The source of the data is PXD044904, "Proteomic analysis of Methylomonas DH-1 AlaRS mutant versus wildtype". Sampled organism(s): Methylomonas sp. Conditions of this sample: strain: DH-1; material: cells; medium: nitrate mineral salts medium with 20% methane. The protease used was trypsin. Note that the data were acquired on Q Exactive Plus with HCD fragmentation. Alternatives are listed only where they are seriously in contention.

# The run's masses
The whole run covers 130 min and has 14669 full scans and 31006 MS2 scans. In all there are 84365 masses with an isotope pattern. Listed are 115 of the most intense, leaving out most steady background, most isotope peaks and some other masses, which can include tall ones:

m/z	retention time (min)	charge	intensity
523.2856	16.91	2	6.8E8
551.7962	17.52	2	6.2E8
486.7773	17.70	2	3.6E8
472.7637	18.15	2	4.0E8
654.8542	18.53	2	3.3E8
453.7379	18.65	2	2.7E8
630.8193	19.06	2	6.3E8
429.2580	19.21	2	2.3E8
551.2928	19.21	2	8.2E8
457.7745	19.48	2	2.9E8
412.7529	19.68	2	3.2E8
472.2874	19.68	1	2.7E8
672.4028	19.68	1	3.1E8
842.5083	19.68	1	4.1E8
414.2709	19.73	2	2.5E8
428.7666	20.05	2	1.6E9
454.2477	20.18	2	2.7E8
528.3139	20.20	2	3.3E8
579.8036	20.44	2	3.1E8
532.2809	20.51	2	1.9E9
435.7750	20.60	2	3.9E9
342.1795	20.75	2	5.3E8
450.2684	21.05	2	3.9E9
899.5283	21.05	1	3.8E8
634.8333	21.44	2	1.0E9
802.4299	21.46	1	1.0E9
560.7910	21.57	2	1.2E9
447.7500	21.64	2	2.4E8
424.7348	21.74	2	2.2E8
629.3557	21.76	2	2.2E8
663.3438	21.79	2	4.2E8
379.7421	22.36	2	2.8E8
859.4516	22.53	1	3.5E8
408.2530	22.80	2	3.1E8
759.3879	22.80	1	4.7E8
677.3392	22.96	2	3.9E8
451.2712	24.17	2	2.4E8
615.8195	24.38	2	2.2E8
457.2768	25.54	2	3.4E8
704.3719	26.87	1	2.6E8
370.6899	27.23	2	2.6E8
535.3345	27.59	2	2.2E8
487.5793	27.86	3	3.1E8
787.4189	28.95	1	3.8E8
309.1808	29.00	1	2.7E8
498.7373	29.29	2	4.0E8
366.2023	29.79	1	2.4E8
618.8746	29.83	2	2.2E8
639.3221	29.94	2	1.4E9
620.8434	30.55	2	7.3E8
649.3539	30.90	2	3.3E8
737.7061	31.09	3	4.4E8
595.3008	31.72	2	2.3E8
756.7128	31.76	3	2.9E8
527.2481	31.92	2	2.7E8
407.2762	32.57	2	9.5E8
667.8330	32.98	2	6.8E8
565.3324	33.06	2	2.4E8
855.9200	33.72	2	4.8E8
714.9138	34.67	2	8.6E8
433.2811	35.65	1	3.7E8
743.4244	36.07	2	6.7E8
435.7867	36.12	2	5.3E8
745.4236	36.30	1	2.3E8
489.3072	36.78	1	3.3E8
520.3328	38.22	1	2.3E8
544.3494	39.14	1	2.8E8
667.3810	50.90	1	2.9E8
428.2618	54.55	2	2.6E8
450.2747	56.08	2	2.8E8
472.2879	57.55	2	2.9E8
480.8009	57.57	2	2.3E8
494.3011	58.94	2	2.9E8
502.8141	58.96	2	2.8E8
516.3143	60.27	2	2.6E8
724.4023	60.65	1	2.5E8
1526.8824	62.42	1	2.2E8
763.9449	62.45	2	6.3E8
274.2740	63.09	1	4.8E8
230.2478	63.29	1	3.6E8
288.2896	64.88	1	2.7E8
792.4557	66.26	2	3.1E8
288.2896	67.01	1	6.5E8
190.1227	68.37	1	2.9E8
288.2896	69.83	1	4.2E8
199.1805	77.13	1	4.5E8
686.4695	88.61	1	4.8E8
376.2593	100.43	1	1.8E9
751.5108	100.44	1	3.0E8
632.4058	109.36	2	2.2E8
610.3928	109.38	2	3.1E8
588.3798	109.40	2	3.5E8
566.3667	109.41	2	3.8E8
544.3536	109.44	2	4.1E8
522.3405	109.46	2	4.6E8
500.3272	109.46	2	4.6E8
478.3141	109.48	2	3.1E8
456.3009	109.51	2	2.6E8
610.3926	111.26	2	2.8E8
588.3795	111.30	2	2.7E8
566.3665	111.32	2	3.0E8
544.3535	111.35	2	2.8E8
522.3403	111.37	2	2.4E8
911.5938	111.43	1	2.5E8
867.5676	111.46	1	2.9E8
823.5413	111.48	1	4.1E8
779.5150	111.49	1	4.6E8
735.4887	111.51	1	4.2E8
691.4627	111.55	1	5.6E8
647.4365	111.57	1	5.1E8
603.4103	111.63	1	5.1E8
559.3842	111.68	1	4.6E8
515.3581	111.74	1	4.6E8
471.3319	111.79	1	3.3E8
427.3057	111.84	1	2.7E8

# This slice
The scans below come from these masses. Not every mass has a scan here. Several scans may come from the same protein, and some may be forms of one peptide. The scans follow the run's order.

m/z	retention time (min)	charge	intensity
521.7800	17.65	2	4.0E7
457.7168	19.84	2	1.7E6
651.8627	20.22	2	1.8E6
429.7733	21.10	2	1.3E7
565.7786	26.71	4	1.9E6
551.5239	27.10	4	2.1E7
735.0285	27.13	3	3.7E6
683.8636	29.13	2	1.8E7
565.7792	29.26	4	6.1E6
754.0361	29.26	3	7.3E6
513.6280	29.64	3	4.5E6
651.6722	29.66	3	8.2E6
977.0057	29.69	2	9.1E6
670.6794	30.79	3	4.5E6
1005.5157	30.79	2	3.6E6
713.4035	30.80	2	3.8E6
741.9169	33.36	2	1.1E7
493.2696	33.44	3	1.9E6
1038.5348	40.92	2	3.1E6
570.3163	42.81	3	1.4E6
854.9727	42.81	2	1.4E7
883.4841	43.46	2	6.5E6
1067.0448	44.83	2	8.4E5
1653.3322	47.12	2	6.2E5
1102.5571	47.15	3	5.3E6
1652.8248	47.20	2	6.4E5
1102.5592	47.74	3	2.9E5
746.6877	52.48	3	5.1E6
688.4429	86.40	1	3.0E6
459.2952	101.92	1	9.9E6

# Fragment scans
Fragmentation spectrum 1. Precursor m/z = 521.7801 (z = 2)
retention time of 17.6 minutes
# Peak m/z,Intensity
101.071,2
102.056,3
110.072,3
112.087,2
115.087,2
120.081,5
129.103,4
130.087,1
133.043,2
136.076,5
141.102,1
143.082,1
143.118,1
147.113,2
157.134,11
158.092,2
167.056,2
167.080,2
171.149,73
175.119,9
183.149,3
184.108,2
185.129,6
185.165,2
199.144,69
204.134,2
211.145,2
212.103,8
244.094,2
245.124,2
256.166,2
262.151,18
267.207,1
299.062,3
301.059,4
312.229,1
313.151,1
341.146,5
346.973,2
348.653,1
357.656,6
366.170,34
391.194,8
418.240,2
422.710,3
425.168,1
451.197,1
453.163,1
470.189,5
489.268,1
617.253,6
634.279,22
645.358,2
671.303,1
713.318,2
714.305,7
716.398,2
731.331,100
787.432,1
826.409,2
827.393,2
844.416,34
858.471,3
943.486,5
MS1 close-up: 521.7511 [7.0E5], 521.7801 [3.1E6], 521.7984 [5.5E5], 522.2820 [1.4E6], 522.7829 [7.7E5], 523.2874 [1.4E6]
Putative peptide: VVLPNEESR
Conf.: high, 99%
Runners-up: none
Peak assignments: 102.06 = E immonium; 112.09 = R-17 immonium; 158.09 = y1-17; 171.15 = a2; 175.12 = y1; 183.15 = int LP-28; 184.11 = int PN-28; 199.14 = b2; 211.15 = int LP; 212.10 = int PN; 244.09 = int NE; 245.12 = y2-17; 262.15 = y2; 312.23 = b3; 341.15 = int PNE; 357.66 = y6-17(2+); 366.17 = y6(2+); 391.19 = y3; 422.71 = y7(2+); 470.19 = int PNEE; 617.25 = y5-17; 634.28 = y5; 713.32 = y6-18; 714.31 = y6-17; 731.33 = y6; 826.41 = y7-18; 827.39 = y7-17; 844.42 = y7; 943.49 = y8

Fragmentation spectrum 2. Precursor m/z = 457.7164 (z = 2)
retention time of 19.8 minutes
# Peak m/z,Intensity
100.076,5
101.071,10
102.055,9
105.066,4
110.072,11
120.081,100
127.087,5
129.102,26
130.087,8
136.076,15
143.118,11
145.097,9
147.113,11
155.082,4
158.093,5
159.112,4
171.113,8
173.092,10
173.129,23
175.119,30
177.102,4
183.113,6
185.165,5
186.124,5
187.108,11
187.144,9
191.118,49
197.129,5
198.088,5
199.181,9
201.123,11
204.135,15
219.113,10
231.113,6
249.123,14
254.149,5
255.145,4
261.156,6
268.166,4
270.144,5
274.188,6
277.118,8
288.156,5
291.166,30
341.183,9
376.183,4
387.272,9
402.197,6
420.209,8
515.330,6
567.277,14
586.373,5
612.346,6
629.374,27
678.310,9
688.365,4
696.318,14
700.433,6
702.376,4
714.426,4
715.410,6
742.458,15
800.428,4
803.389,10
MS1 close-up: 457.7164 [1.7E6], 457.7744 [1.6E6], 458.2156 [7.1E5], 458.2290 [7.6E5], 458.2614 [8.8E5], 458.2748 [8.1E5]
Putative peptide: AFEFESGK
Conf.: fairly high, 90%
Runners-up: none
Peak assignments: 102.06 = E immonium; 120.08 = F immonium; 129.10 = y1-18; 130.09 = y1-17; 147.11 = y1; 186.12 = y2-18; 187.11 = y2-17; 191.12 = a2; 204.14 = y2; 219.11 = b2; 291.17 = y3; 402.20 = y4-18; 420.21 = y4; 567.28 = y5; 678.31 = y6-18; 696.32 = y6
Likely interfering peptide: ATINQLVR, charge 2, m/z 457.77; its peaks: 173.09 = b2; 175.12 = y1; 274.19 = y2; 387.27 = y3; 515.33 = y4; 629.37 = y5; 742.46 = y6

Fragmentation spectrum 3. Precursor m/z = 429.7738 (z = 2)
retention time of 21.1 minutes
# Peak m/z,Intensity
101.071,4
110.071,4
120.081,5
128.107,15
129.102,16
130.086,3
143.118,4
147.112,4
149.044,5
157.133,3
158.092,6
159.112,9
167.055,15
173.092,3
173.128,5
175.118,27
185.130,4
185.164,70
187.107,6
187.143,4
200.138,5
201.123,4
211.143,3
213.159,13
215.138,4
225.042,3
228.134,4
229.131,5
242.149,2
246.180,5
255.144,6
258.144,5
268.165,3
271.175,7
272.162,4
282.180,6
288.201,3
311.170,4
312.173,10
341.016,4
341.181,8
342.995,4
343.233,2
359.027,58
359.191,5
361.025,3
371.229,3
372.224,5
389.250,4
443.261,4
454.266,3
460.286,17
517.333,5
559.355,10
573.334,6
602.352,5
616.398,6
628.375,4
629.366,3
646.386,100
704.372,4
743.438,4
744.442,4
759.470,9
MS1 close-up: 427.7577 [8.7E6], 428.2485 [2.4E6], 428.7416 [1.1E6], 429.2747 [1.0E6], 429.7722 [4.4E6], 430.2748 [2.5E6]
Putative peptide: VISVATIR
Conf.: high, 99%
Runners-up: none
Peak assignments: 158.09 = y1-17; 159.11 = int SV-28; 173.09 = int AT; 173.13 = int IS-28; 175.12 = y1; 185.16 = a2; 187.11 = int SV; 187.14 = int TI-28; 201.12 = int IS; 213.16 = b2; 215.14 = int TI; 258.14 = int SVA; 271.18 = y2-17; 272.16 = int VAT; 282.18 = b3-18; 288.20 = y2; 359.19 = int SVAT; 371.23 = y7-18(2+); 372.22 = y3-17; 389.25 = y3; 443.26 = y4-17; 460.29 = y4; 559.36 = y5; 628.38 = y6-18; 629.37 = y6-17; 646.39 = y6; 759.47 = y7

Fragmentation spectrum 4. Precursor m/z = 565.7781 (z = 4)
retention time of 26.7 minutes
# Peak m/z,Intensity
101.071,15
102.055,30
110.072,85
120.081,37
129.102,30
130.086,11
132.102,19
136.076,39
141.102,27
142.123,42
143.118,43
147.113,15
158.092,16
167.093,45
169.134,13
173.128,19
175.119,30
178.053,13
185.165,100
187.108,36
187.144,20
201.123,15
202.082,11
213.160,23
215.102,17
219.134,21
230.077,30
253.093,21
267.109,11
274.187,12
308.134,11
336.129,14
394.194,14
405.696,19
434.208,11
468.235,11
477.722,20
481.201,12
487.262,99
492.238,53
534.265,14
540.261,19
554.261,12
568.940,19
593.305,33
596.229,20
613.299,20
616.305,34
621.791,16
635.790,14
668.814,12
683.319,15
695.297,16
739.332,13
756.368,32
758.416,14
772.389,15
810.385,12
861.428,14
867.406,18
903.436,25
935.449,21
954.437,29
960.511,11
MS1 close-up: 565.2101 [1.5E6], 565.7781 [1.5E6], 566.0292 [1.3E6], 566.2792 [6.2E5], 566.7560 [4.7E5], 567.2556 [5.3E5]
Putative peptide: LVDVEHDVQSALSGH(+57.02)EPAGSR
Conf.: fairly high, 90%
Runners-up: none
Peak assignments: 101.07 = Q immonium; 102.06 = E immonium; 110.07 = H immonium; 158.09 = y1-17; 175.12 = y1; 185.17 = a2; 213.16 = b2; 405.70 = y7(2+); 434.21 = y8(2+); 477.72 = y9(2+); 481.20 = int DVEH; 487.26 = y5; 534.27 = y10(2+); 568.94 = y16(3+); 613.30 = y12(2+); 616.31 = y6; 668.81 = y13-17(2+); 683.32 = y19(3+); 810.39 = y7; 867.41 = y8; 954.44 = y9

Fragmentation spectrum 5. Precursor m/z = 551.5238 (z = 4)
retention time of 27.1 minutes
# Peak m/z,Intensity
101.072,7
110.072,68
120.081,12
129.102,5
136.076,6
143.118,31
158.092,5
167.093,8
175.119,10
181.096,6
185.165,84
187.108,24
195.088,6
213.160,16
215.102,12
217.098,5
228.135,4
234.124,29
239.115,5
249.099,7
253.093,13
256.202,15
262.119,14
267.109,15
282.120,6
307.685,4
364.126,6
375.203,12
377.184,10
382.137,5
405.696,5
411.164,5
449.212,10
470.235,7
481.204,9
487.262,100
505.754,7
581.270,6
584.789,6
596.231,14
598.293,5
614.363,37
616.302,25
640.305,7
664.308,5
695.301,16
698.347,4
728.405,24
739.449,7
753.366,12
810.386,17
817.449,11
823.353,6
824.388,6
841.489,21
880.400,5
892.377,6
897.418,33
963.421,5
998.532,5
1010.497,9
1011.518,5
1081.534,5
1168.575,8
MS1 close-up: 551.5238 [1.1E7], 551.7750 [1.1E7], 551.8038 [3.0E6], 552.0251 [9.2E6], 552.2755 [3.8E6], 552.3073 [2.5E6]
Relative to scan 4, the neutral mass is about 57.02 Da lighter. Shared peaks include that scan's b2, y1, y5 and y6. Moved by the same mass, divided by the ion's charge: scan 4's y7 to 753.37, y7(2+) to 377.18, y8 to 810.39, y8(2+) to 405.70, y9 to 897.42.
Putative peptide: LVDVEHDVQSALSGHEPAGSR
Conf.: high, 99%
Runners-up: none
Peak assignments: 101.07 = Q immonium; 110.07 = H immonium; 158.09 = y1-17; 167.09 = int GH-28; 175.12 = y1; 185.17 = a2; 187.11 = int VD-28; 195.09 = int GH; 213.16 = b2; 215.10 = int VD; 228.14 = int VQ; 239.12 = int EH-28; 249.10 = int EH-18; 253.09 = int HD; 267.11 = int EH; 282.12 = int SGH; 364.13 = int EHD-18; 377.18 = y7(2+); 382.14 = int EHD; 405.70 = y8(2+); 411.16 = int SGHE; 449.21 = y9(2+); 470.24 = y5-17; 481.20 = int DVEH; 487.26 = y5; 505.75 = y10(2+); 584.79 = y12(2+); 598.29 = y6-18; 616.30 = y6; 640.31 = y13-17(2+); 664.31 = y19(3+); 698.35 = y14(2+); 753.37 = y7; 810.39 = y8; 824.39 = y16(2+); 880.40 = y9-17; 897.42 = y9; 1010.50 = y10; 1081.53 = y11; 1168.58 = y12
Likely interfering peptide: NFLNPALTGR, charge 2, m/z 551.80; its peaks: 262.12 = b2; 375.20 = b3; 614.36 = y6; 728.41 = y7; 841.49 = y8

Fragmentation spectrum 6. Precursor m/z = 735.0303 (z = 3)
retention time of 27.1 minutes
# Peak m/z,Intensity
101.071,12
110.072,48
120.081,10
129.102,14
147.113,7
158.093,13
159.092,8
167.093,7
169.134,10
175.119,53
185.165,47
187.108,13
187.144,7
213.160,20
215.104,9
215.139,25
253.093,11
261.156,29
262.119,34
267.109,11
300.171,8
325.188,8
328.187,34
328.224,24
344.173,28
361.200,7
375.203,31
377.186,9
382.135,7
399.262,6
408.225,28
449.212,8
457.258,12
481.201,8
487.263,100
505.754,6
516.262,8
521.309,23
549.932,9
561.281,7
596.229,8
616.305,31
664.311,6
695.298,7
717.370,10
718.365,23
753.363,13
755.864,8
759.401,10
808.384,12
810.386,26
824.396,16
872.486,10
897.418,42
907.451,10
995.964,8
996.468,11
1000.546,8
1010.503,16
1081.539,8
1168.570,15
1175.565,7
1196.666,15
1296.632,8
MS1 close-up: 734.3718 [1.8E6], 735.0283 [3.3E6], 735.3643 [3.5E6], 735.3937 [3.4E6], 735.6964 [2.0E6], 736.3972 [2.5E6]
The same neutral mass as scan 5, at another charge and at about the same time. The peaks in common include that scan's y9, y9(2+), y10, y10(2+), y11, y12, y16(2+) and y19(3+).
Putative peptide: LVDVEHDVQSALSGHEPAGSR
Conf.: high, 99%
Runners-up: none
Peak assignments: 101.07 = Q immonium; 110.07 = H immonium; 158.09 = y1-17; 175.12 = y1; 185.17 = a2; 187.11 = int VD-28; 213.16 = b2; 215.10 = int VD; 253.09 = int HD; 267.11 = int EH; 328.19 = b3; 377.19 = y7(2+); 382.14 = int EHD; 449.21 = y9(2+); 481.20 = int DVEH; 487.26 = y5; 505.75 = y10(2+); 616.31 = y6; 664.31 = y19(3+); 753.36 = y7; 755.86 = y15(2+); 808.38 = b7; 810.39 = y8; 824.40 = y16(2+); 897.42 = y9; 907.45 = b8; 995.96 = y19(2+); 996.47 = y19(2+)+i; 1010.50 = y10; 1081.54 = y11; 1168.57 = y12; 1175.57 = b11-18; 1296.63 = y13

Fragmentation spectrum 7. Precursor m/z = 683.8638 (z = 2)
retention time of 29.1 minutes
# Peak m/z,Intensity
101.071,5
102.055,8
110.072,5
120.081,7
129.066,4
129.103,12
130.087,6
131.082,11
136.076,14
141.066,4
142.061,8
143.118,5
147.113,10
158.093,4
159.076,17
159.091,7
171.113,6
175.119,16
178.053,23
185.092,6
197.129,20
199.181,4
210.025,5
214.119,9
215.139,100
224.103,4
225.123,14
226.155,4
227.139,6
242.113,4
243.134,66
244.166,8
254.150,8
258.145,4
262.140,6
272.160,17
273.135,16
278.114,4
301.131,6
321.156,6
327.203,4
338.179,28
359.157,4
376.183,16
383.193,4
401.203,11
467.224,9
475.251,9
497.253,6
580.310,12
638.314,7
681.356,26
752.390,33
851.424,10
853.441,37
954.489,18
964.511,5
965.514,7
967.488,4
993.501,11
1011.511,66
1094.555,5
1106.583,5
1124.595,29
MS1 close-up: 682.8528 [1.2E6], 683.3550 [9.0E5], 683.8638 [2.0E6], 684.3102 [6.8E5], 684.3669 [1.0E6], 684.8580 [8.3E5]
Putative peptide: ELLGTTATLEYR
Conf.: high, 99%
Runners-up: none
Peak assignments: 102.06 = a1; 131.08 = int GT-28; 136.08 = Y immonium; 141.07 = int GT-18; 143.12 = int LG-28; 158.09 = y1-17; 159.08 = int GT; 171.11 = int LG; 175.12 = y1; 215.14 = a2; 225.12 = b2-18; 243.13 = b2; 254.15 = int LGT-18; 272.16 = int LGT; 321.16 = y2-17; 338.18 = y2; 467.22 = y3; 497.25 = y9-18(2+); 580.31 = y4; 681.36 = y5; 752.39 = y6; 853.44 = y7; 954.49 = y8; 993.50 = y9-18; 1011.51 = y9; 1106.58 = y10-18; 1124.60 = y10

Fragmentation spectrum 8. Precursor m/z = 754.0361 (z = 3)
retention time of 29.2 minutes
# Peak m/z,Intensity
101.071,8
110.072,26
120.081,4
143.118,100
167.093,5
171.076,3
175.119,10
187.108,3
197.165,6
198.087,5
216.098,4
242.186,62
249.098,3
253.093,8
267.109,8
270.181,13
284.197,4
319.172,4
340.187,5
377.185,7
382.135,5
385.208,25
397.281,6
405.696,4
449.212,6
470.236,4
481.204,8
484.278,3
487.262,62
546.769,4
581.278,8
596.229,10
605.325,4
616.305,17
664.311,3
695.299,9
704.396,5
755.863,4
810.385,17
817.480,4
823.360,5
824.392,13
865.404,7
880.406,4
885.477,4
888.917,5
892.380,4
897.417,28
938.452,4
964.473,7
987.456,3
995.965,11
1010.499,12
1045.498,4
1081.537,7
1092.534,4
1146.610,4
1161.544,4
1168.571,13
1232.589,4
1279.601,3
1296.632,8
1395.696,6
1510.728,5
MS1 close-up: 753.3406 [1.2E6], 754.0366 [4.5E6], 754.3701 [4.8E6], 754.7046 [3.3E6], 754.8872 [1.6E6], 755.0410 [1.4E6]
Same neutral mass as scan 4, at another charge, but 3 min later. A modification may sit on another residue here, which would move the fragments between the two sites. Recurring here: that scan's y1, y5 and y6.
Putative peptide: (+57.02)-LVDVEHDVQSALSGHEPAGSR
Conf.: fairly high, 85%
Runners-up: none
Peak assignments: 101.07 = Q immonium; 110.07 = H immonium; 143.12 = a1; 175.12 = y1; 198.09 = int QS-18; 216.10 = int QS; 242.19 = a2; 249.10 = int EH-18; 253.09 = int HD; 267.11 = int EH; 270.18 = b2; 319.17 = y3; 377.19 = y7(2+); 382.14 = int EHD; 385.21 = b3; 405.70 = y8(2+); 449.21 = y9(2+); 470.24 = y5-17; 481.20 = int DVEH; 484.28 = b4; 487.26 = y5; 546.77 = b9(2+); 581.28 = b10-18(2+); 616.31 = y6; 664.31 = y19(3+); 755.86 = y15(2+); 810.39 = y8; 824.39 = y16(2+); 865.40 = b7; 888.92 = y17(2+); 897.42 = y9; 938.45 = y18(2+); 964.47 = b8; 987.46 = y19-17(2+); 995.97 = y19(2+); 1010.50 = y10; 1045.50 = y20(2+); 1081.54 = y11; 1092.53 = b9; 1161.54 = b10-18; 1168.57 = y12; 1232.59 = b11-18; 1279.60 = y13-17; 1296.63 = y13; 1395.70 = y14; 1510.73 = y15

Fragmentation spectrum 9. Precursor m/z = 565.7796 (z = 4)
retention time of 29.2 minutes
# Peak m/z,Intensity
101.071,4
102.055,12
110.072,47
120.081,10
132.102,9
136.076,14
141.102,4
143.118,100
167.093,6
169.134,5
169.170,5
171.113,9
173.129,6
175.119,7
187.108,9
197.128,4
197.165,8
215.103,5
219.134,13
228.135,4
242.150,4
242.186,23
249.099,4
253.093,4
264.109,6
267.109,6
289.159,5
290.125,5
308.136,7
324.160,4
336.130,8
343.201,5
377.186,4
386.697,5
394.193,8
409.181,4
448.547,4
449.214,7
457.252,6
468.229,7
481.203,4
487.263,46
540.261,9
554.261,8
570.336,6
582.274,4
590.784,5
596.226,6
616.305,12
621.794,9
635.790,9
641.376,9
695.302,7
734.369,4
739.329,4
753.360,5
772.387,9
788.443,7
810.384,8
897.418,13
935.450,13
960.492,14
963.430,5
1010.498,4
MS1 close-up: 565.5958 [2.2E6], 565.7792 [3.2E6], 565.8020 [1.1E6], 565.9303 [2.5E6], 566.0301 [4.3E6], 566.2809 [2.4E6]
Putative peptide: (+57.02)-LVDVEHDVQSALSGHEPAGSR
Conf.: very low, 35%
Runners-up: none
Peak assignments: 101.07 = Q immonium; 102.06 = E immonium; 110.07 = H immonium; 143.12 = a1; 171.11 = b1; 175.12 = y1; 187.11 = int VD-28; 215.10 = int VD; 228.14 = int VQ; 242.19 = a2; 249.10 = int EH-18; 253.09 = int HD; 267.11 = int EH; 377.19 = y7(2+); 449.21 = y9(2+); 481.20 = int DVEH; 487.26 = y5; 616.31 = y6; 753.36 = y7; 810.38 = y8; 897.42 = y9; 1010.50 = y10

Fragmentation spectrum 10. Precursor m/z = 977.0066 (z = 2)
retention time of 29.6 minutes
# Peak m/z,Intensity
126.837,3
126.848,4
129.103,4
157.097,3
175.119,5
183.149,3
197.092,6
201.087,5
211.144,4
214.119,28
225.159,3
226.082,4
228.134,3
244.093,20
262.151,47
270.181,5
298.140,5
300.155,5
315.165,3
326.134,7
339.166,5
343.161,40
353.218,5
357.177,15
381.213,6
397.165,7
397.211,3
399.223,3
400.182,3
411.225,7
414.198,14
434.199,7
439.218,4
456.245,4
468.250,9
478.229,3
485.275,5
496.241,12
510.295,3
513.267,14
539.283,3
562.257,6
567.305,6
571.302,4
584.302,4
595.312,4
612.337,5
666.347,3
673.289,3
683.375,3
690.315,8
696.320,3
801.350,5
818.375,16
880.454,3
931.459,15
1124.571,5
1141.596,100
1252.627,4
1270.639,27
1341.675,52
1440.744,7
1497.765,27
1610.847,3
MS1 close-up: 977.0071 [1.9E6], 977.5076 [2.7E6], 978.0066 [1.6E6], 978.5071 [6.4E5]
Putative peptide: VNELGVAEPIIQQQGDSR
Conf.: high, 99%
Runners-up: none
Peak assignments: 129.10 = int GV-28; 157.10 = int GV; 175.12 = y1; 183.15 = int PI-28; 197.09 = b2-17; 201.09 = int AE; 211.14 = int PI; 214.12 = b2; 226.08 = int NE-18; 228.13 = int GVA; 244.09 = int NE; 262.15 = y2; 270.18 = int LGV; 298.14 = int AEP; 300.16 = int ELG; 315.17 = a3; 326.13 = b3-17; 339.17 = int NEL-18; 343.16 = b3; 357.18 = int NEL; 397.21 = int VAEP; 399.22 = int ELGV; 411.23 = int AEPI; 414.20 = int NELG; 434.20 = y4; 439.22 = b4-17; 456.25 = b4; 485.28 = a5; 496.24 = b5-17; 513.27 = b5; 562.26 = y5; 571.30 = y10(2+); 595.31 = b6-17; 612.34 = b6; 666.35 = b7-17; 673.29 = y6-17; 683.38 = b7; 690.32 = y6; 801.35 = y7-17; 818.38 = y7; 931.46 = y8; 1124.57 = y10-17; 1141.60 = y10; 1252.63 = y11-18; 1270.64 = y11; 1341.68 = y12; 1440.74 = y13; 1497.77 = y14; 1610.85 = y15

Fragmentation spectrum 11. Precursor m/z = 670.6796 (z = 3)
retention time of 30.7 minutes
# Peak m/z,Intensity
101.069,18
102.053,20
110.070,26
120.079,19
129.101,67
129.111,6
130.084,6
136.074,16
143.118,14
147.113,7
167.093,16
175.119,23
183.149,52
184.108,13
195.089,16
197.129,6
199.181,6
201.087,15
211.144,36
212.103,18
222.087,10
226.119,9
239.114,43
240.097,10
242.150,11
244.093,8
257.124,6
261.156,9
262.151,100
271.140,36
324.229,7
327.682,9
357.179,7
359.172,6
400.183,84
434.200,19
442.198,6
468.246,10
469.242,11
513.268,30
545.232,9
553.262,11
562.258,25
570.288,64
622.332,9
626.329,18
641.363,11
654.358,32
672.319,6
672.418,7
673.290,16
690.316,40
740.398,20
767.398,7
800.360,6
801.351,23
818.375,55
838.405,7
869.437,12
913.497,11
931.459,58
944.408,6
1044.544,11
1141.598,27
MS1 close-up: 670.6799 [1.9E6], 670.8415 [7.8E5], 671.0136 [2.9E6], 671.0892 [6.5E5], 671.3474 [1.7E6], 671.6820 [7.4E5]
Against scan 10, this peptide measures about 57.02 Da heavier. Shared peaks include scan 10's y1, y2, y4, y5, y6, y7, y8 and y10. Moved by the same mass: that scan's b2 to 271.14, b3 to 400.18, b4 to 513.27, b5 to 570.29, b7 to 740.40.
Putative peptide: (+57.02)-VNELGVAEPIIQQQGDSR
Conf.: medium, 75%
Runners-up: none
Peak assignments: 101.07 = Q immonium; 102.05 = E immonium; 129.10 = a1; 175.12 = y1; 183.15 = int PI-28; 201.09 = int AE; 211.14 = int PI; 242.15 = int IQ; 244.09 = int NE; 257.12 = int QQ; 262.15 = y2; 271.14 = b2; 324.23 = int PII; 357.18 = int NEL; 359.17 = y3-18; 400.18 = b3; 434.20 = y4; 513.27 = b4; 545.23 = y5-17; 553.26 = b5-17; 562.26 = y5; 570.29 = b5; 673.29 = y6-17; 690.32 = y6; 740.40 = b7; 800.36 = y7-18; 801.35 = y7-17; 818.38 = y7; 869.44 = b8; 931.46 = y8; 1044.54 = y9; 1141.60 = y10

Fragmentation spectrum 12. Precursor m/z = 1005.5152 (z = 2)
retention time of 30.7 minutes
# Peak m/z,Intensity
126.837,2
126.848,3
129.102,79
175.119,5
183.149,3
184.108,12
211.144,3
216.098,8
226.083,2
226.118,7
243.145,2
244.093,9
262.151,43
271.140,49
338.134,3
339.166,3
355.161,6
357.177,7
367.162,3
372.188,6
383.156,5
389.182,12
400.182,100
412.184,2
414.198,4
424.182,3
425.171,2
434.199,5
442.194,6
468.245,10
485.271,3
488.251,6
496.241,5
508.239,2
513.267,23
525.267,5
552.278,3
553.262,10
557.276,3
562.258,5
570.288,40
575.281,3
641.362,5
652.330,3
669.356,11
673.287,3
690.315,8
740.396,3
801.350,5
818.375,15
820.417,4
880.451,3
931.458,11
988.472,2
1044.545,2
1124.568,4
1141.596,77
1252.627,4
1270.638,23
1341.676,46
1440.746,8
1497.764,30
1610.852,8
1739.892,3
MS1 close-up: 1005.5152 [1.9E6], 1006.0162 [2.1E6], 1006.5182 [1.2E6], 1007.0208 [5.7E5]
Compared with scan 10, the neutral mass is about 57.02 Da heavier. Shared peaks include scan 10's y7, y8, y10, y11, y12, y13, y14 and y15. Shifted by that mass: that scan's b2 to 271.14, b3 to 400.18, b4 to 513.27, b5 to 570.29, b6 to 669.36.
Putative peptide: (+57.02)-VNELGVAEPIIQQQGDSR
Conf.: medium, 65%
Runners-up: none
Peak assignments: 129.10 = a1; 175.12 = y1; 183.15 = int PI-28; 211.14 = int PI; 216.10 = int NE-28; 226.08 = int NE-18; 243.15 = a2; 244.09 = int NE; 262.15 = y2; 271.14 = b2; 339.17 = int NEL-18; 357.18 = int NEL; 372.19 = a3; 383.16 = b3-17; 400.18 = b3; 414.20 = int NELG; 434.20 = y4; 485.27 = a4; 496.24 = b4-17; 513.27 = b4; 552.28 = b5-18; 553.26 = b5-17; 562.26 = y5; 570.29 = b5; 641.36 = a6; 652.33 = b6-17; 669.36 = b6; 673.29 = y6-17; 690.32 = y6; 740.40 = b7; 801.35 = y7-17; 818.38 = y7; 931.46 = y8; 1044.55 = y9; 1124.57 = y10-17; 1141.60 = y10; 1252.63 = y11-18; 1270.64 = y11; 1341.68 = y12; 1440.75 = y13; 1497.76 = y14; 1610.85 = y15; 1739.89 = y16

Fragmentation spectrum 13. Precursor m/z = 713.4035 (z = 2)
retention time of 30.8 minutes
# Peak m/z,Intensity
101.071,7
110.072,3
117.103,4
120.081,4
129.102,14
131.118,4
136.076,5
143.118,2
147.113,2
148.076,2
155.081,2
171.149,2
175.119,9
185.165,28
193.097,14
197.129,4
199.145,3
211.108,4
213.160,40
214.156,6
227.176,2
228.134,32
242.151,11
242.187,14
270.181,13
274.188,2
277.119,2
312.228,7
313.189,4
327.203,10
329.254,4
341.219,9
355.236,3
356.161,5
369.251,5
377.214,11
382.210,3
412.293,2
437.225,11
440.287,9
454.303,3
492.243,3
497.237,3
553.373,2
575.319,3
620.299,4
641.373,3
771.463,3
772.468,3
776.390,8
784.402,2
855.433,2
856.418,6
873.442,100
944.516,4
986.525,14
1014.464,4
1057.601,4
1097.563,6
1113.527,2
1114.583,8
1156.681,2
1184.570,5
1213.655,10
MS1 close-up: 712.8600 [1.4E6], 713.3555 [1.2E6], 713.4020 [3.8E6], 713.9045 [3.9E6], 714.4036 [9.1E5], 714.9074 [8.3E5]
Putative peptide: IVVQLPGVQDTTR
Conf.: high, 99%
Runners-up: none
Peak assignments: 101.07 = Q immonium; 155.08 = int PG; 171.15 = int VV-28; 175.12 = y1; 185.17 = a2; 199.15 = int VV; 213.16 = b2; 214.16 = int QL-28; 228.13 = int VQ; 242.15 = int QL; 312.23 = b3; 327.20 = int VVQ; 341.22 = int VQL; 377.21 = y3; 382.21 = int PGVQ; 412.29 = a4; 437.23 = y8(2+); 440.29 = b4; 492.24 = y4; 497.24 = int PGVQD; 553.37 = b5; 620.30 = y5; 776.39 = y7; 855.43 = y8-18; 856.42 = y8-17; 873.44 = y8; 986.53 = y9; 1097.56 = y10-17; 1114.58 = y10; 1213.66 = y11

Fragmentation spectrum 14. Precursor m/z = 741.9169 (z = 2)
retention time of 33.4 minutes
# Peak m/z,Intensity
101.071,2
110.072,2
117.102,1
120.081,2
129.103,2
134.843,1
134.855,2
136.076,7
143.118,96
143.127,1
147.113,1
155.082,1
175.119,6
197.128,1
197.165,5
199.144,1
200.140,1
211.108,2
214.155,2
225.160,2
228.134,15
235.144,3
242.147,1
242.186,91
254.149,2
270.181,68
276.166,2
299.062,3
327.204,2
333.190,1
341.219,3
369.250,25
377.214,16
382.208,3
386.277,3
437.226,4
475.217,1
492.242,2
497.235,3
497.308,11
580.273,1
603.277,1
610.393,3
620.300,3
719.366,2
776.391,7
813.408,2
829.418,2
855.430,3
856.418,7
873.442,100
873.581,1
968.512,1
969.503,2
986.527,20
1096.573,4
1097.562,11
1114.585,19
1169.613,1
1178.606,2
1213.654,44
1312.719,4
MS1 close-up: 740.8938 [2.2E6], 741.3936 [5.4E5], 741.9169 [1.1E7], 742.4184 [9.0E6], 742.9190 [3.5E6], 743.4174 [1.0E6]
Compared with scan 13, the neutral mass is about 57.03 Da heavier. Shared peaks include scan 13's y4, y5, y7, y8, y8(2+), y9, y10 and y11. Shifted by that mass: that scan's b2 to 270.18, b3 to 369.25, b4 to 497.31, b5 to 610.39.
Putative peptide: (+57.02)-IVVQLPGVQDTTR
Conf.: fairly high, 85%
Runners-up: none
Peak assignments: 101.07 = Q immonium; 143.12 = a1; 155.08 = int PG; 175.12 = y1; 199.14 = int VV; 200.14 = int VQ-28; 228.13 = int VQ; 242.19 = a2; 254.15 = int PGV; 270.18 = b2; 276.17 = y2; 327.20 = int VVQ; 341.22 = int VQL; 369.25 = b3; 377.21 = y3; 382.21 = int PGVQ; 437.23 = y8(2+); 475.22 = y4-17; 492.24 = y4; 497.24 = int PGVQD; 497.31 = b4; 603.28 = y5-17; 610.39 = b5; 620.30 = y5; 719.37 = y6; 776.39 = y7; 855.43 = y8-18; 856.42 = y8-17; 873.44 = y8; 968.51 = y9-18; 969.50 = y9-17; 986.53 = y9; 1096.57 = y10-18; 1097.56 = y10-17; 1114.59 = y10; 1213.65 = y11; 1312.72 = y12

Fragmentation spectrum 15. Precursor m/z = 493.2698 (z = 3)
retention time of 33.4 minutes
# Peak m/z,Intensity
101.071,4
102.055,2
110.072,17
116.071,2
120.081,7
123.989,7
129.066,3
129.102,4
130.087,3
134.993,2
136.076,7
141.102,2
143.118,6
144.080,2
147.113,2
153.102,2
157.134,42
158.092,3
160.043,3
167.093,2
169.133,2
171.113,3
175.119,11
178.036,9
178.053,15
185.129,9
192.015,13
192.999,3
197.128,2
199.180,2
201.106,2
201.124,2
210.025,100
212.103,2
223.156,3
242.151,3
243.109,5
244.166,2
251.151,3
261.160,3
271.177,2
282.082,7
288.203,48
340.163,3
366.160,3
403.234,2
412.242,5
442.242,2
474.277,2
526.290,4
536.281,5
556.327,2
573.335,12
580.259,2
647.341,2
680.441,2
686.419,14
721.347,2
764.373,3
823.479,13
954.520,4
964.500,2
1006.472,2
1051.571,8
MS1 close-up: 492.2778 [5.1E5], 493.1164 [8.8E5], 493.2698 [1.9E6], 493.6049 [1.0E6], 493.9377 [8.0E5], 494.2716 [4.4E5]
Putative peptide: ALGANPMHLGLDLR
Conf.: high, 99%
Runners-up: none
Peak assignments: 101.07 = int GA-28; 110.07 = H immonium; 129.07 = int GA; 143.12 = int LG-28; 157.13 = a2; 158.09 = y1-17; 171.11 = int LG; 175.12 = y1; 185.13 = b2; 212.10 = int NP; 223.16 = int HL-28; 242.15 = b3; 243.11 = int GAN; 251.15 = int HL; 271.18 = y2-17; 288.20 = y2; 340.16 = int GANP; 366.16 = int PMH; 403.23 = y3; 412.24 = y7(2+); 526.29 = y9(2+); 573.34 = y5; 647.34 = y12(2+); 686.42 = y6; 823.48 = y7; 954.52 = y8; 1051.57 = y9

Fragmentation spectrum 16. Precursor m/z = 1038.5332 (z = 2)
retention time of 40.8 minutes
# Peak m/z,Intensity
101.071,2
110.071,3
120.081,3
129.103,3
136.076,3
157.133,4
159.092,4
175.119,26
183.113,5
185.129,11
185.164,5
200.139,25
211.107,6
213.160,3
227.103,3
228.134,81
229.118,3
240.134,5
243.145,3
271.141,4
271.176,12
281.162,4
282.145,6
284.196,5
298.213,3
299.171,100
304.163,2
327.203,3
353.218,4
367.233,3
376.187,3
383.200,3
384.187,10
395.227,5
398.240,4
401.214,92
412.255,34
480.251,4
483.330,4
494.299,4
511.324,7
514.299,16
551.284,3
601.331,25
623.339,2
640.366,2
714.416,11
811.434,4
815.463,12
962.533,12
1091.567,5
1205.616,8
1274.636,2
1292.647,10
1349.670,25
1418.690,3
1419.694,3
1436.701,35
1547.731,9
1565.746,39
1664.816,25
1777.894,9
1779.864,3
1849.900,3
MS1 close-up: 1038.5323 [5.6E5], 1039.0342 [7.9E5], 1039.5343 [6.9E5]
Putative peptide: NLALVESGSNEFTLSIPER
Conf.: high, 99%
Runners-up: none
Peak assignments: 120.08 = F immonium; 157.13 = int LA-28; 175.12 = y1; 185.13 = int LA; 185.16 = int LV-28; 200.14 = a2; 211.11 = b2-17; 213.16 = int LV; 227.10 = int PE; 228.13 = b2; 229.12 = int VE; 271.18 = a3; 281.16 = b3-18; 282.15 = b3-17; 284.20 = int ALV; 298.21 = int LAL; 299.17 = b3; 304.16 = y2; 383.20 = y3-18; 384.19 = y3-17; 395.23 = b4-17; 401.21 = y3; 412.26 = b4; 483.33 = a5; 494.30 = b5-17; 511.32 = b5; 514.30 = y4; 601.33 = y5; 623.34 = b6-17; 640.37 = b6; 714.42 = y6; 815.46 = y7; 962.53 = y8; 1091.57 = y9; 1205.62 = y10; 1274.64 = y11-18; 1292.65 = y11; 1349.67 = y12; 1418.69 = y13-18; 1419.69 = y13-18+i; 1436.70 = y13; 1547.73 = y14-18; 1565.75 = y14; 1664.82 = y15; 1777.89 = y16

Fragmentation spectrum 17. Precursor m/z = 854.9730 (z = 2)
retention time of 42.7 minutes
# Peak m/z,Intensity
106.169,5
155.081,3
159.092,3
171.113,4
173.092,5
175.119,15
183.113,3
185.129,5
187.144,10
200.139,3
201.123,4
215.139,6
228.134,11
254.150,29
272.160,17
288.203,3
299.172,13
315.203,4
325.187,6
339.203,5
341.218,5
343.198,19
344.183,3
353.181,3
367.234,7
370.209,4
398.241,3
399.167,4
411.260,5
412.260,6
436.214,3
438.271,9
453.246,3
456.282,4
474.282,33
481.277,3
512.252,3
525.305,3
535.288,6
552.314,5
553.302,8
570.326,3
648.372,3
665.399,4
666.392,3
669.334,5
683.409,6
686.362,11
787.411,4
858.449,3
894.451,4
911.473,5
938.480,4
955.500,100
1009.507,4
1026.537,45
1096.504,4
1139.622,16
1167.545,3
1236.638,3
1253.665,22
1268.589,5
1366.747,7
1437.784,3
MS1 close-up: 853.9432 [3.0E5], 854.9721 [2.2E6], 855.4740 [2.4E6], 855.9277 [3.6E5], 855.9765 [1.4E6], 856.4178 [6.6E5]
Putative peptide: ATVALNLAPATPDWLR
Conf.: high, 99%
Runners-up: none
Peak assignments: 155.08 = b2-18; 159.09 = W immonium; 171.11 = int VA; 173.09 = b2; 175.12 = y1; 183.11 = int TV-18; 185.13 = int AL; 200.14 = int LN-28; 201.12 = int TV; 228.13 = int LN; 254.15 = b3-18; 272.16 = b3; 288.20 = y2; 299.17 = int ALN; 315.20 = a4; 325.19 = b4-18; 341.22 = int LNL; 343.20 = b4; 398.24 = int VALN; 399.17 = int PDW; 438.27 = b5-18; 456.28 = b5; 474.28 = y3; 512.25 = int PDWL; 552.31 = b6-18; 553.30 = b6-17; 570.33 = b6; 665.40 = b7-18; 669.33 = y5-17; 683.41 = b7; 686.36 = y5; 787.41 = y6; 858.45 = y7; 938.48 = y8-17; 955.50 = y8; 1009.51 = y9-17; 1026.54 = y9; 1139.62 = y10; 1236.64 = y11-17; 1253.67 = y11; 1366.75 = y12; 1437.78 = y13
Likely interfering peptide: TIEVTASDAAWEVYR, charge 2, m/z 855.92; its peaks: 215.14 = b2; 344.18 = b3; 894.45 = y7; 1096.50 = y9; 1167.55 = y10; 1268.59 = y11

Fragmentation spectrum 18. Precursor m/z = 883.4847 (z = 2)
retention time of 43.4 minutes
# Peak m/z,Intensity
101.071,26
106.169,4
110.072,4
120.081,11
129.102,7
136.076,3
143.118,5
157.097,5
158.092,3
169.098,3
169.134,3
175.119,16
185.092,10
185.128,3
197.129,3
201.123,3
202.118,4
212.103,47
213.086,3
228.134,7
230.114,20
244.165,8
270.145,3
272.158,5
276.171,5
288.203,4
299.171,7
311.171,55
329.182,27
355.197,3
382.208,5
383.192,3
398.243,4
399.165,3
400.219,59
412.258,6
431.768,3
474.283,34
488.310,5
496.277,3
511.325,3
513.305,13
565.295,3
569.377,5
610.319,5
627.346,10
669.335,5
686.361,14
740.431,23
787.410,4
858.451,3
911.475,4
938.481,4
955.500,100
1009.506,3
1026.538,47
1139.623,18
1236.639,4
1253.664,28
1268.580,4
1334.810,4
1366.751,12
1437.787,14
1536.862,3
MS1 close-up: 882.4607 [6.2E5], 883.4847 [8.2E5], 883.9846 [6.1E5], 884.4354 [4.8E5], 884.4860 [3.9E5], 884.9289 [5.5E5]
Against scan 17, the neutral mass is about 57.02 Da heavier. Shared peaks include that scan's y6, y7, y8, y9, y10, y11, y12 and y13. Shifted by that mass: scan 17's b2 to 230.11, b3 to 329.18, b4 to 400.22, b5 to 513.31, b6 to 627.35.
Putative peptide: (+57.02)-ATVALNLAPATPDWLR
Conf.: medium, 65%
Runners-up: none
Peak assignments: 101.07 = a1; 158.09 = y1-17; 169.10 = int AP; 175.12 = y1; 185.09 = int PD-28; 185.13 = int AL; 201.12 = int TV; 202.12 = a2; 212.10 = b2-18; 213.09 = int PD; 228.13 = int LN; 230.11 = b2; 270.15 = int PAT; 272.16 = int TVA; 288.20 = y2; 299.17 = int ALN; 311.17 = b3-18; 329.18 = b3; 382.21 = b4-18; 398.24 = int VALN; 399.17 = int PDW; 400.22 = b4; 412.26 = int ALNL; 474.28 = y3; 513.31 = b5; 610.32 = b6-17; 627.35 = b6; 669.34 = y5-17; 686.36 = y5; 740.43 = b7; 787.41 = y6; 858.45 = y7; 938.48 = y8-17; 955.50 = y8; 1009.51 = y9-17; 1026.54 = y9; 1139.62 = y10; 1236.64 = y11-17; 1253.66 = y11; 1366.75 = y12; 1437.79 = y13; 1536.86 = y14

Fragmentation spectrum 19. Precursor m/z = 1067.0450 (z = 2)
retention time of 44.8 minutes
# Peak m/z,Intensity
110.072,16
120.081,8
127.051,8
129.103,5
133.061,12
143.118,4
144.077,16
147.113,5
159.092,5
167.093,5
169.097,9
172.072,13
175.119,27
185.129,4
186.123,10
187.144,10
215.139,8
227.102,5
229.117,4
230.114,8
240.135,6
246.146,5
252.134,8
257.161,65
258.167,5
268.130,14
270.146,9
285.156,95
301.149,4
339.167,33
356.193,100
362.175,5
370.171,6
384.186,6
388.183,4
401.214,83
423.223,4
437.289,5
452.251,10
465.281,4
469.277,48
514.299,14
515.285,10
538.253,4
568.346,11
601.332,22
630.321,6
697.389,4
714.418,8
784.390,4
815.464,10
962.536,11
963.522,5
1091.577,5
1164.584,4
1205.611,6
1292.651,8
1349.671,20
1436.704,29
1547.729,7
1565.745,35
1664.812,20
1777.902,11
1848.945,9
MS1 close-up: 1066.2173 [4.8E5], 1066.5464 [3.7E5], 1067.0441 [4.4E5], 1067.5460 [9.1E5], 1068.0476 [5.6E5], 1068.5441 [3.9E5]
Relative to scan 16, the neutral mass is about 57.02 Da heavier. The peaks in common include scan 16's y9, y10, y11, y12, y13, y14, y15 and y16. Moved by the same mass: scan 16's b2 to 285.16, b3 to 356.19, b4 to 469.28, b5 to 568.35, b6 to 697.39.
Putative peptide: (+57.02)-NLALVESGSNEFTLSIPER
Conf.: fairly high, 85%
Runners-up: none
Peak assignments: 120.08 = F immonium; 144.08 = a1; 172.07 = b1; 175.12 = y1; 185.13 = int LA; 187.14 = int TL-28; 215.14 = int TL; 227.10 = int PE; 229.12 = int VE; 257.16 = a2; 268.13 = b2-17; 285.16 = b2; 339.17 = b3-17; 356.19 = b3; 384.19 = y3-17; 401.21 = y3; 452.25 = b4-17; 469.28 = b4; 514.30 = y4; 568.35 = b5; 601.33 = y5; 697.39 = b6; 714.42 = y6; 815.46 = y7; 962.54 = y8; 1091.58 = y9; 1205.61 = y10; 1292.65 = y11; 1349.67 = y12; 1436.70 = y13; 1547.73 = y14-18; 1565.75 = y14; 1664.81 = y15; 1777.90 = y16; 1848.95 = y17

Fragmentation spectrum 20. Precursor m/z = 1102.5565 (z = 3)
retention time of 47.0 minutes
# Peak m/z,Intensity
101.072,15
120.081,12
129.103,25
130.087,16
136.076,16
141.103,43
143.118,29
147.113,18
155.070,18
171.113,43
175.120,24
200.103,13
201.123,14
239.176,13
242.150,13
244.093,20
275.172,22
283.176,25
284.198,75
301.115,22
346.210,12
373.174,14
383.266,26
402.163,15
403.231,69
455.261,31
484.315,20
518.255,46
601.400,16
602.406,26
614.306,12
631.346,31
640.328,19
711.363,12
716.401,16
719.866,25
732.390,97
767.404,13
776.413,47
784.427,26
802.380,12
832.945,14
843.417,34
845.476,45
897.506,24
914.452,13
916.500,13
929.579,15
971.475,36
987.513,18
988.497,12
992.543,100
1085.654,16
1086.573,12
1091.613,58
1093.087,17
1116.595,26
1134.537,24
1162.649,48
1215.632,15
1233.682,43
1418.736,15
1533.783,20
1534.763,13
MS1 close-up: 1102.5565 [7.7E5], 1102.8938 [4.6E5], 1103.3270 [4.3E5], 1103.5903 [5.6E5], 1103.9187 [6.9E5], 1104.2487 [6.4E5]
Putative peptide: AVIVTGDQITDASSGLDQDGQAAVFITLDGAGAK selected as M+1
Conf.: high, 98%
Runners-up: none
Peak assignments: 101.07 = Q immonium; 120.08 = F immonium; 129.10 = y1-18; 130.09 = y1-17; 143.12 = a2; 147.11 = y1; 171.11 = b2; 200.10 = int QA; 201.12 = y2-17; 242.15 = int QI; 244.09 = int DQ; 275.17 = y3; 284.20 = b3; 301.12 = int GDQ; 346.21 = y4; 373.17 = int VTGD; 383.27 = b4; 402.16 = int TGDQ; 403.23 = y5; 484.32 = b5; 518.26 = y6; 631.35 = y7; 732.39 = y8; 767.40 = y16(2+); 784.43 = b8; 845.48 = y9; 897.51 = b9; 992.54 = y10; 1091.61 = y11; 1162.65 = y12; 1233.68 = y13; 1533.78 = y16

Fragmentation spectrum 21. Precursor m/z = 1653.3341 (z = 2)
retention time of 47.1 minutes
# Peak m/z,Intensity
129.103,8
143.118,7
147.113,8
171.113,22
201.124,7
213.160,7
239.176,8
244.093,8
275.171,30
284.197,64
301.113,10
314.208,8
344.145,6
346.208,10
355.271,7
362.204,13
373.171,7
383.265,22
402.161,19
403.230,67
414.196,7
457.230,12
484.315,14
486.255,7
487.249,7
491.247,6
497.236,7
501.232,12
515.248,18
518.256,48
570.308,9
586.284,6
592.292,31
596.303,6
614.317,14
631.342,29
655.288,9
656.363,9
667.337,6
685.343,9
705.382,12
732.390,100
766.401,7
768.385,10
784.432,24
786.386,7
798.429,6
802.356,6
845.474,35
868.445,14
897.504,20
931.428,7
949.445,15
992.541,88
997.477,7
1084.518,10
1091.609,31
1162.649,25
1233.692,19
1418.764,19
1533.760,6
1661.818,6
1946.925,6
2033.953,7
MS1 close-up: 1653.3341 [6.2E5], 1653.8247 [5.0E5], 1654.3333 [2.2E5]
Putative peptide: AVIVTGDQITDASSGLDQDGQAAVFITLDGAGAK selected as M+1
Conf.: high, 99%
Runners-up: none
Peak assignments: 129.10 = y1-18; 143.12 = a2; 147.11 = y1; 171.11 = b2; 201.12 = y2-17; 213.16 = int VI; 244.09 = int DQ; 275.17 = y3; 284.20 = b3; 301.11 = int GDQ; 314.21 = int IVT; 346.21 = y4; 355.27 = a4; 373.17 = int VTGD; 383.27 = b4; 402.16 = int TGDQ; 403.23 = y5; 414.20 = int GDQI; 484.32 = b5; 501.23 = y6-17; 518.26 = y6; 614.32 = y7-17; 631.34 = y7; 656.36 = b7; 732.39 = y8; 845.47 = y9; 897.50 = b9; 992.54 = y10; 1091.61 = y11; 1162.65 = y12; 1233.69 = y13; 1418.76 = y15

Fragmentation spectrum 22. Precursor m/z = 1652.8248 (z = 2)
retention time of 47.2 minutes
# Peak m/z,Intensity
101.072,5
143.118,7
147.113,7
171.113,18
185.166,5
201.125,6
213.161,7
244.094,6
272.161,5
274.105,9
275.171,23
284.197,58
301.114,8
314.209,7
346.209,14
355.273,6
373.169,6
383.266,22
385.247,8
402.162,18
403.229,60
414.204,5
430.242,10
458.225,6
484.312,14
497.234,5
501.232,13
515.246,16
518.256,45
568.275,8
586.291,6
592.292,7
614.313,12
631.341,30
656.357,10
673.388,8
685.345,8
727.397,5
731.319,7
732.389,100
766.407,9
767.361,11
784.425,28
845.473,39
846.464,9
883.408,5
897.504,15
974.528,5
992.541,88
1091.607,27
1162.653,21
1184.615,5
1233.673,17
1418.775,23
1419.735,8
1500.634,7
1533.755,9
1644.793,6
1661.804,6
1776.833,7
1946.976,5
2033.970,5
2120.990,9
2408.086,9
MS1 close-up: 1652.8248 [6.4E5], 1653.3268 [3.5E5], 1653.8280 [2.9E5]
Putative peptide: AVIVTGDQITDASSGLDQDGQAAVFITLDGAGAK
Conf.: high, 99%
Runners-up: none
Peak assignments: 101.07 = Q immonium; 143.12 = a2; 147.11 = y1; 171.11 = b2; 185.17 = int VI-28; 201.13 = y2-17; 213.16 = int VI; 244.09 = int DQ; 274.11 = int TGD; 275.17 = y3; 284.20 = b3; 301.11 = int GDQ; 314.21 = int IVT; 346.21 = y4; 355.27 = a4; 373.17 = int VTGD; 383.27 = b4; 402.16 = int TGDQ; 403.23 = y5; 458.23 = int DQIT; 484.31 = b5; 501.23 = y6-17; 518.26 = y6; 614.31 = y7-17; 631.34 = y7; 656.36 = b7; 732.39 = y8; 766.41 = b8-18; 784.43 = b8; 845.47 = y9; 897.50 = b9; 974.53 = y10-18; 992.54 = y10; 1091.61 = y11; 1162.65 = y12; 1184.62 = b12; 1233.67 = y13; 1418.78 = y15; 1946.98 = y20

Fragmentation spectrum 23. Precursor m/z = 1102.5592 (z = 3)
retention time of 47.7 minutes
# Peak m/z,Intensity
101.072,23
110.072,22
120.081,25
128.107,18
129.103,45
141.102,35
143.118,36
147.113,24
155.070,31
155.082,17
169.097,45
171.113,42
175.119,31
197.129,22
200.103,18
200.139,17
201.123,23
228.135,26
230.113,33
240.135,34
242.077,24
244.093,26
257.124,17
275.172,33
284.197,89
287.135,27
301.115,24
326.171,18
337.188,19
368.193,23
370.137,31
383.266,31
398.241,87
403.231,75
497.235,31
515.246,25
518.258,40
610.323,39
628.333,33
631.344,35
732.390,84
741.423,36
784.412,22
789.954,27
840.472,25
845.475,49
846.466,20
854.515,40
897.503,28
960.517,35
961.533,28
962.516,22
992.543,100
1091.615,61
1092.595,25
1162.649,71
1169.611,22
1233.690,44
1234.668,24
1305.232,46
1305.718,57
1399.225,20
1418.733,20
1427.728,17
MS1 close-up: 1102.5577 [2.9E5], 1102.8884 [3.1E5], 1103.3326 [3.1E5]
Putative peptide: AVIVTGDQITDASSGLDQDGQAAVFITLDGAGAK selected as M+1
Conf.: fairly high, 90%
Runners-up: none
Peak assignments: 101.07 = Q immonium; 120.08 = F immonium; 129.10 = y1-18; 143.12 = a2; 147.11 = y1; 171.11 = b2; 200.10 = int QA; 200.14 = y2-18; 201.12 = y2-17; 244.09 = int DQ; 257.12 = int GQA; 275.17 = y3; 284.20 = b3; 301.12 = int GDQ; 383.27 = b4; 403.23 = y5; 518.26 = y6; 631.34 = y7; 732.39 = y8; 845.48 = y9; 897.50 = b9; 992.54 = y10; 1091.62 = y11; 1162.65 = y12; 1233.69 = y13

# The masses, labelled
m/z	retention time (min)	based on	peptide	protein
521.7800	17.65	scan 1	VVLPNEESR	secD
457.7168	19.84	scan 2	AFEFESGK	secD
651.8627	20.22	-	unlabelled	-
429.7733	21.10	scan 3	VISVATIR	secD
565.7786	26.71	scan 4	LVDVEHDVQSALSGH(+57.02)EPAGSR	secD
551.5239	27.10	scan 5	LVDVEHDVQSALSGHEPAGSR	secD
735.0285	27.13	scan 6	LVDVEHDVQSALSGHEPAGSR	secD
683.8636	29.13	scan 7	ELLGTTATLEYR	secD
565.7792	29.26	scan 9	(+57.02)-LVDVEHDVQSALSGHEPAGSR (only a guess)	secD, if the peptide is right
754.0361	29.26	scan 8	(+57.02)-LVDVEHDVQSALSGHEPAGSR	secD
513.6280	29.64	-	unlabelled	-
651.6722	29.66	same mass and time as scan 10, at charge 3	VNELGVAEPIIQQQGDSR	secD
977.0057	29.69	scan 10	VNELGVAEPIIQQQGDSR	secD
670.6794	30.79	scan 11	(+57.02)-VNELGVAEPIIQQQGDSR (uncertain)	secD, if the peptide is right
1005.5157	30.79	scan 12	(+57.02)-VNELGVAEPIIQQQGDSR (uncertain)	secD, if the peptide is right
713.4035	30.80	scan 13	IVVQLPGVQDTTR	secD
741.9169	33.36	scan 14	(+57.02)-IVVQLPGVQDTTR	secD
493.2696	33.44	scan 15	ALGANPMHLGLDLR	secD
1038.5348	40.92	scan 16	NLALVESGSNEFTLSIPER	secD
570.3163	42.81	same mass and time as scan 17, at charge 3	ATVALNLAPATPDWLR	secD
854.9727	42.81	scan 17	ATVALNLAPATPDWLR	secD
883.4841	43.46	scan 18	(+57.02)-ATVALNLAPATPDWLR (uncertain)	secD, if the peptide is right
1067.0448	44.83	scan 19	(+57.02)-NLALVESGSNEFTLSIPER	secD
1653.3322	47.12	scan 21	AVIVTGDQITDASSGLDQDGQAAVFITLDGAGAK selected as M+1	secD
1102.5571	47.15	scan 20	AVIVTGDQITDASSGLDQDGQAAVFITLDGAGAK selected as M+1	secD
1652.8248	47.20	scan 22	AVIVTGDQITDASSGLDQDGQAAVFITLDGAGAK	secD
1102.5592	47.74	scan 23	AVIVTGDQITDASSGLDQDGQAAVFITLDGAGAK selected as M+1	secD
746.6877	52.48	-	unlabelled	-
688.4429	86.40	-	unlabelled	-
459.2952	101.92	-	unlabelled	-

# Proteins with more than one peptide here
- Scans 1, 2, 3, 4, 5, 6, 7, 8, 10, 13, 14, 15, 16, 17, 19, 20, 21, 22 and 23: 11 peptides of Protein translocase subunit SecD (secD, A0A177N766, Methylomonas koyamae). These scans cover residues 66-73, 99-128, 177-185, 198-216, 237-267, 270-302, 317-350 and 392-399 of its 615 residues. Scans 9, 11, 12 and 18 may belong here too.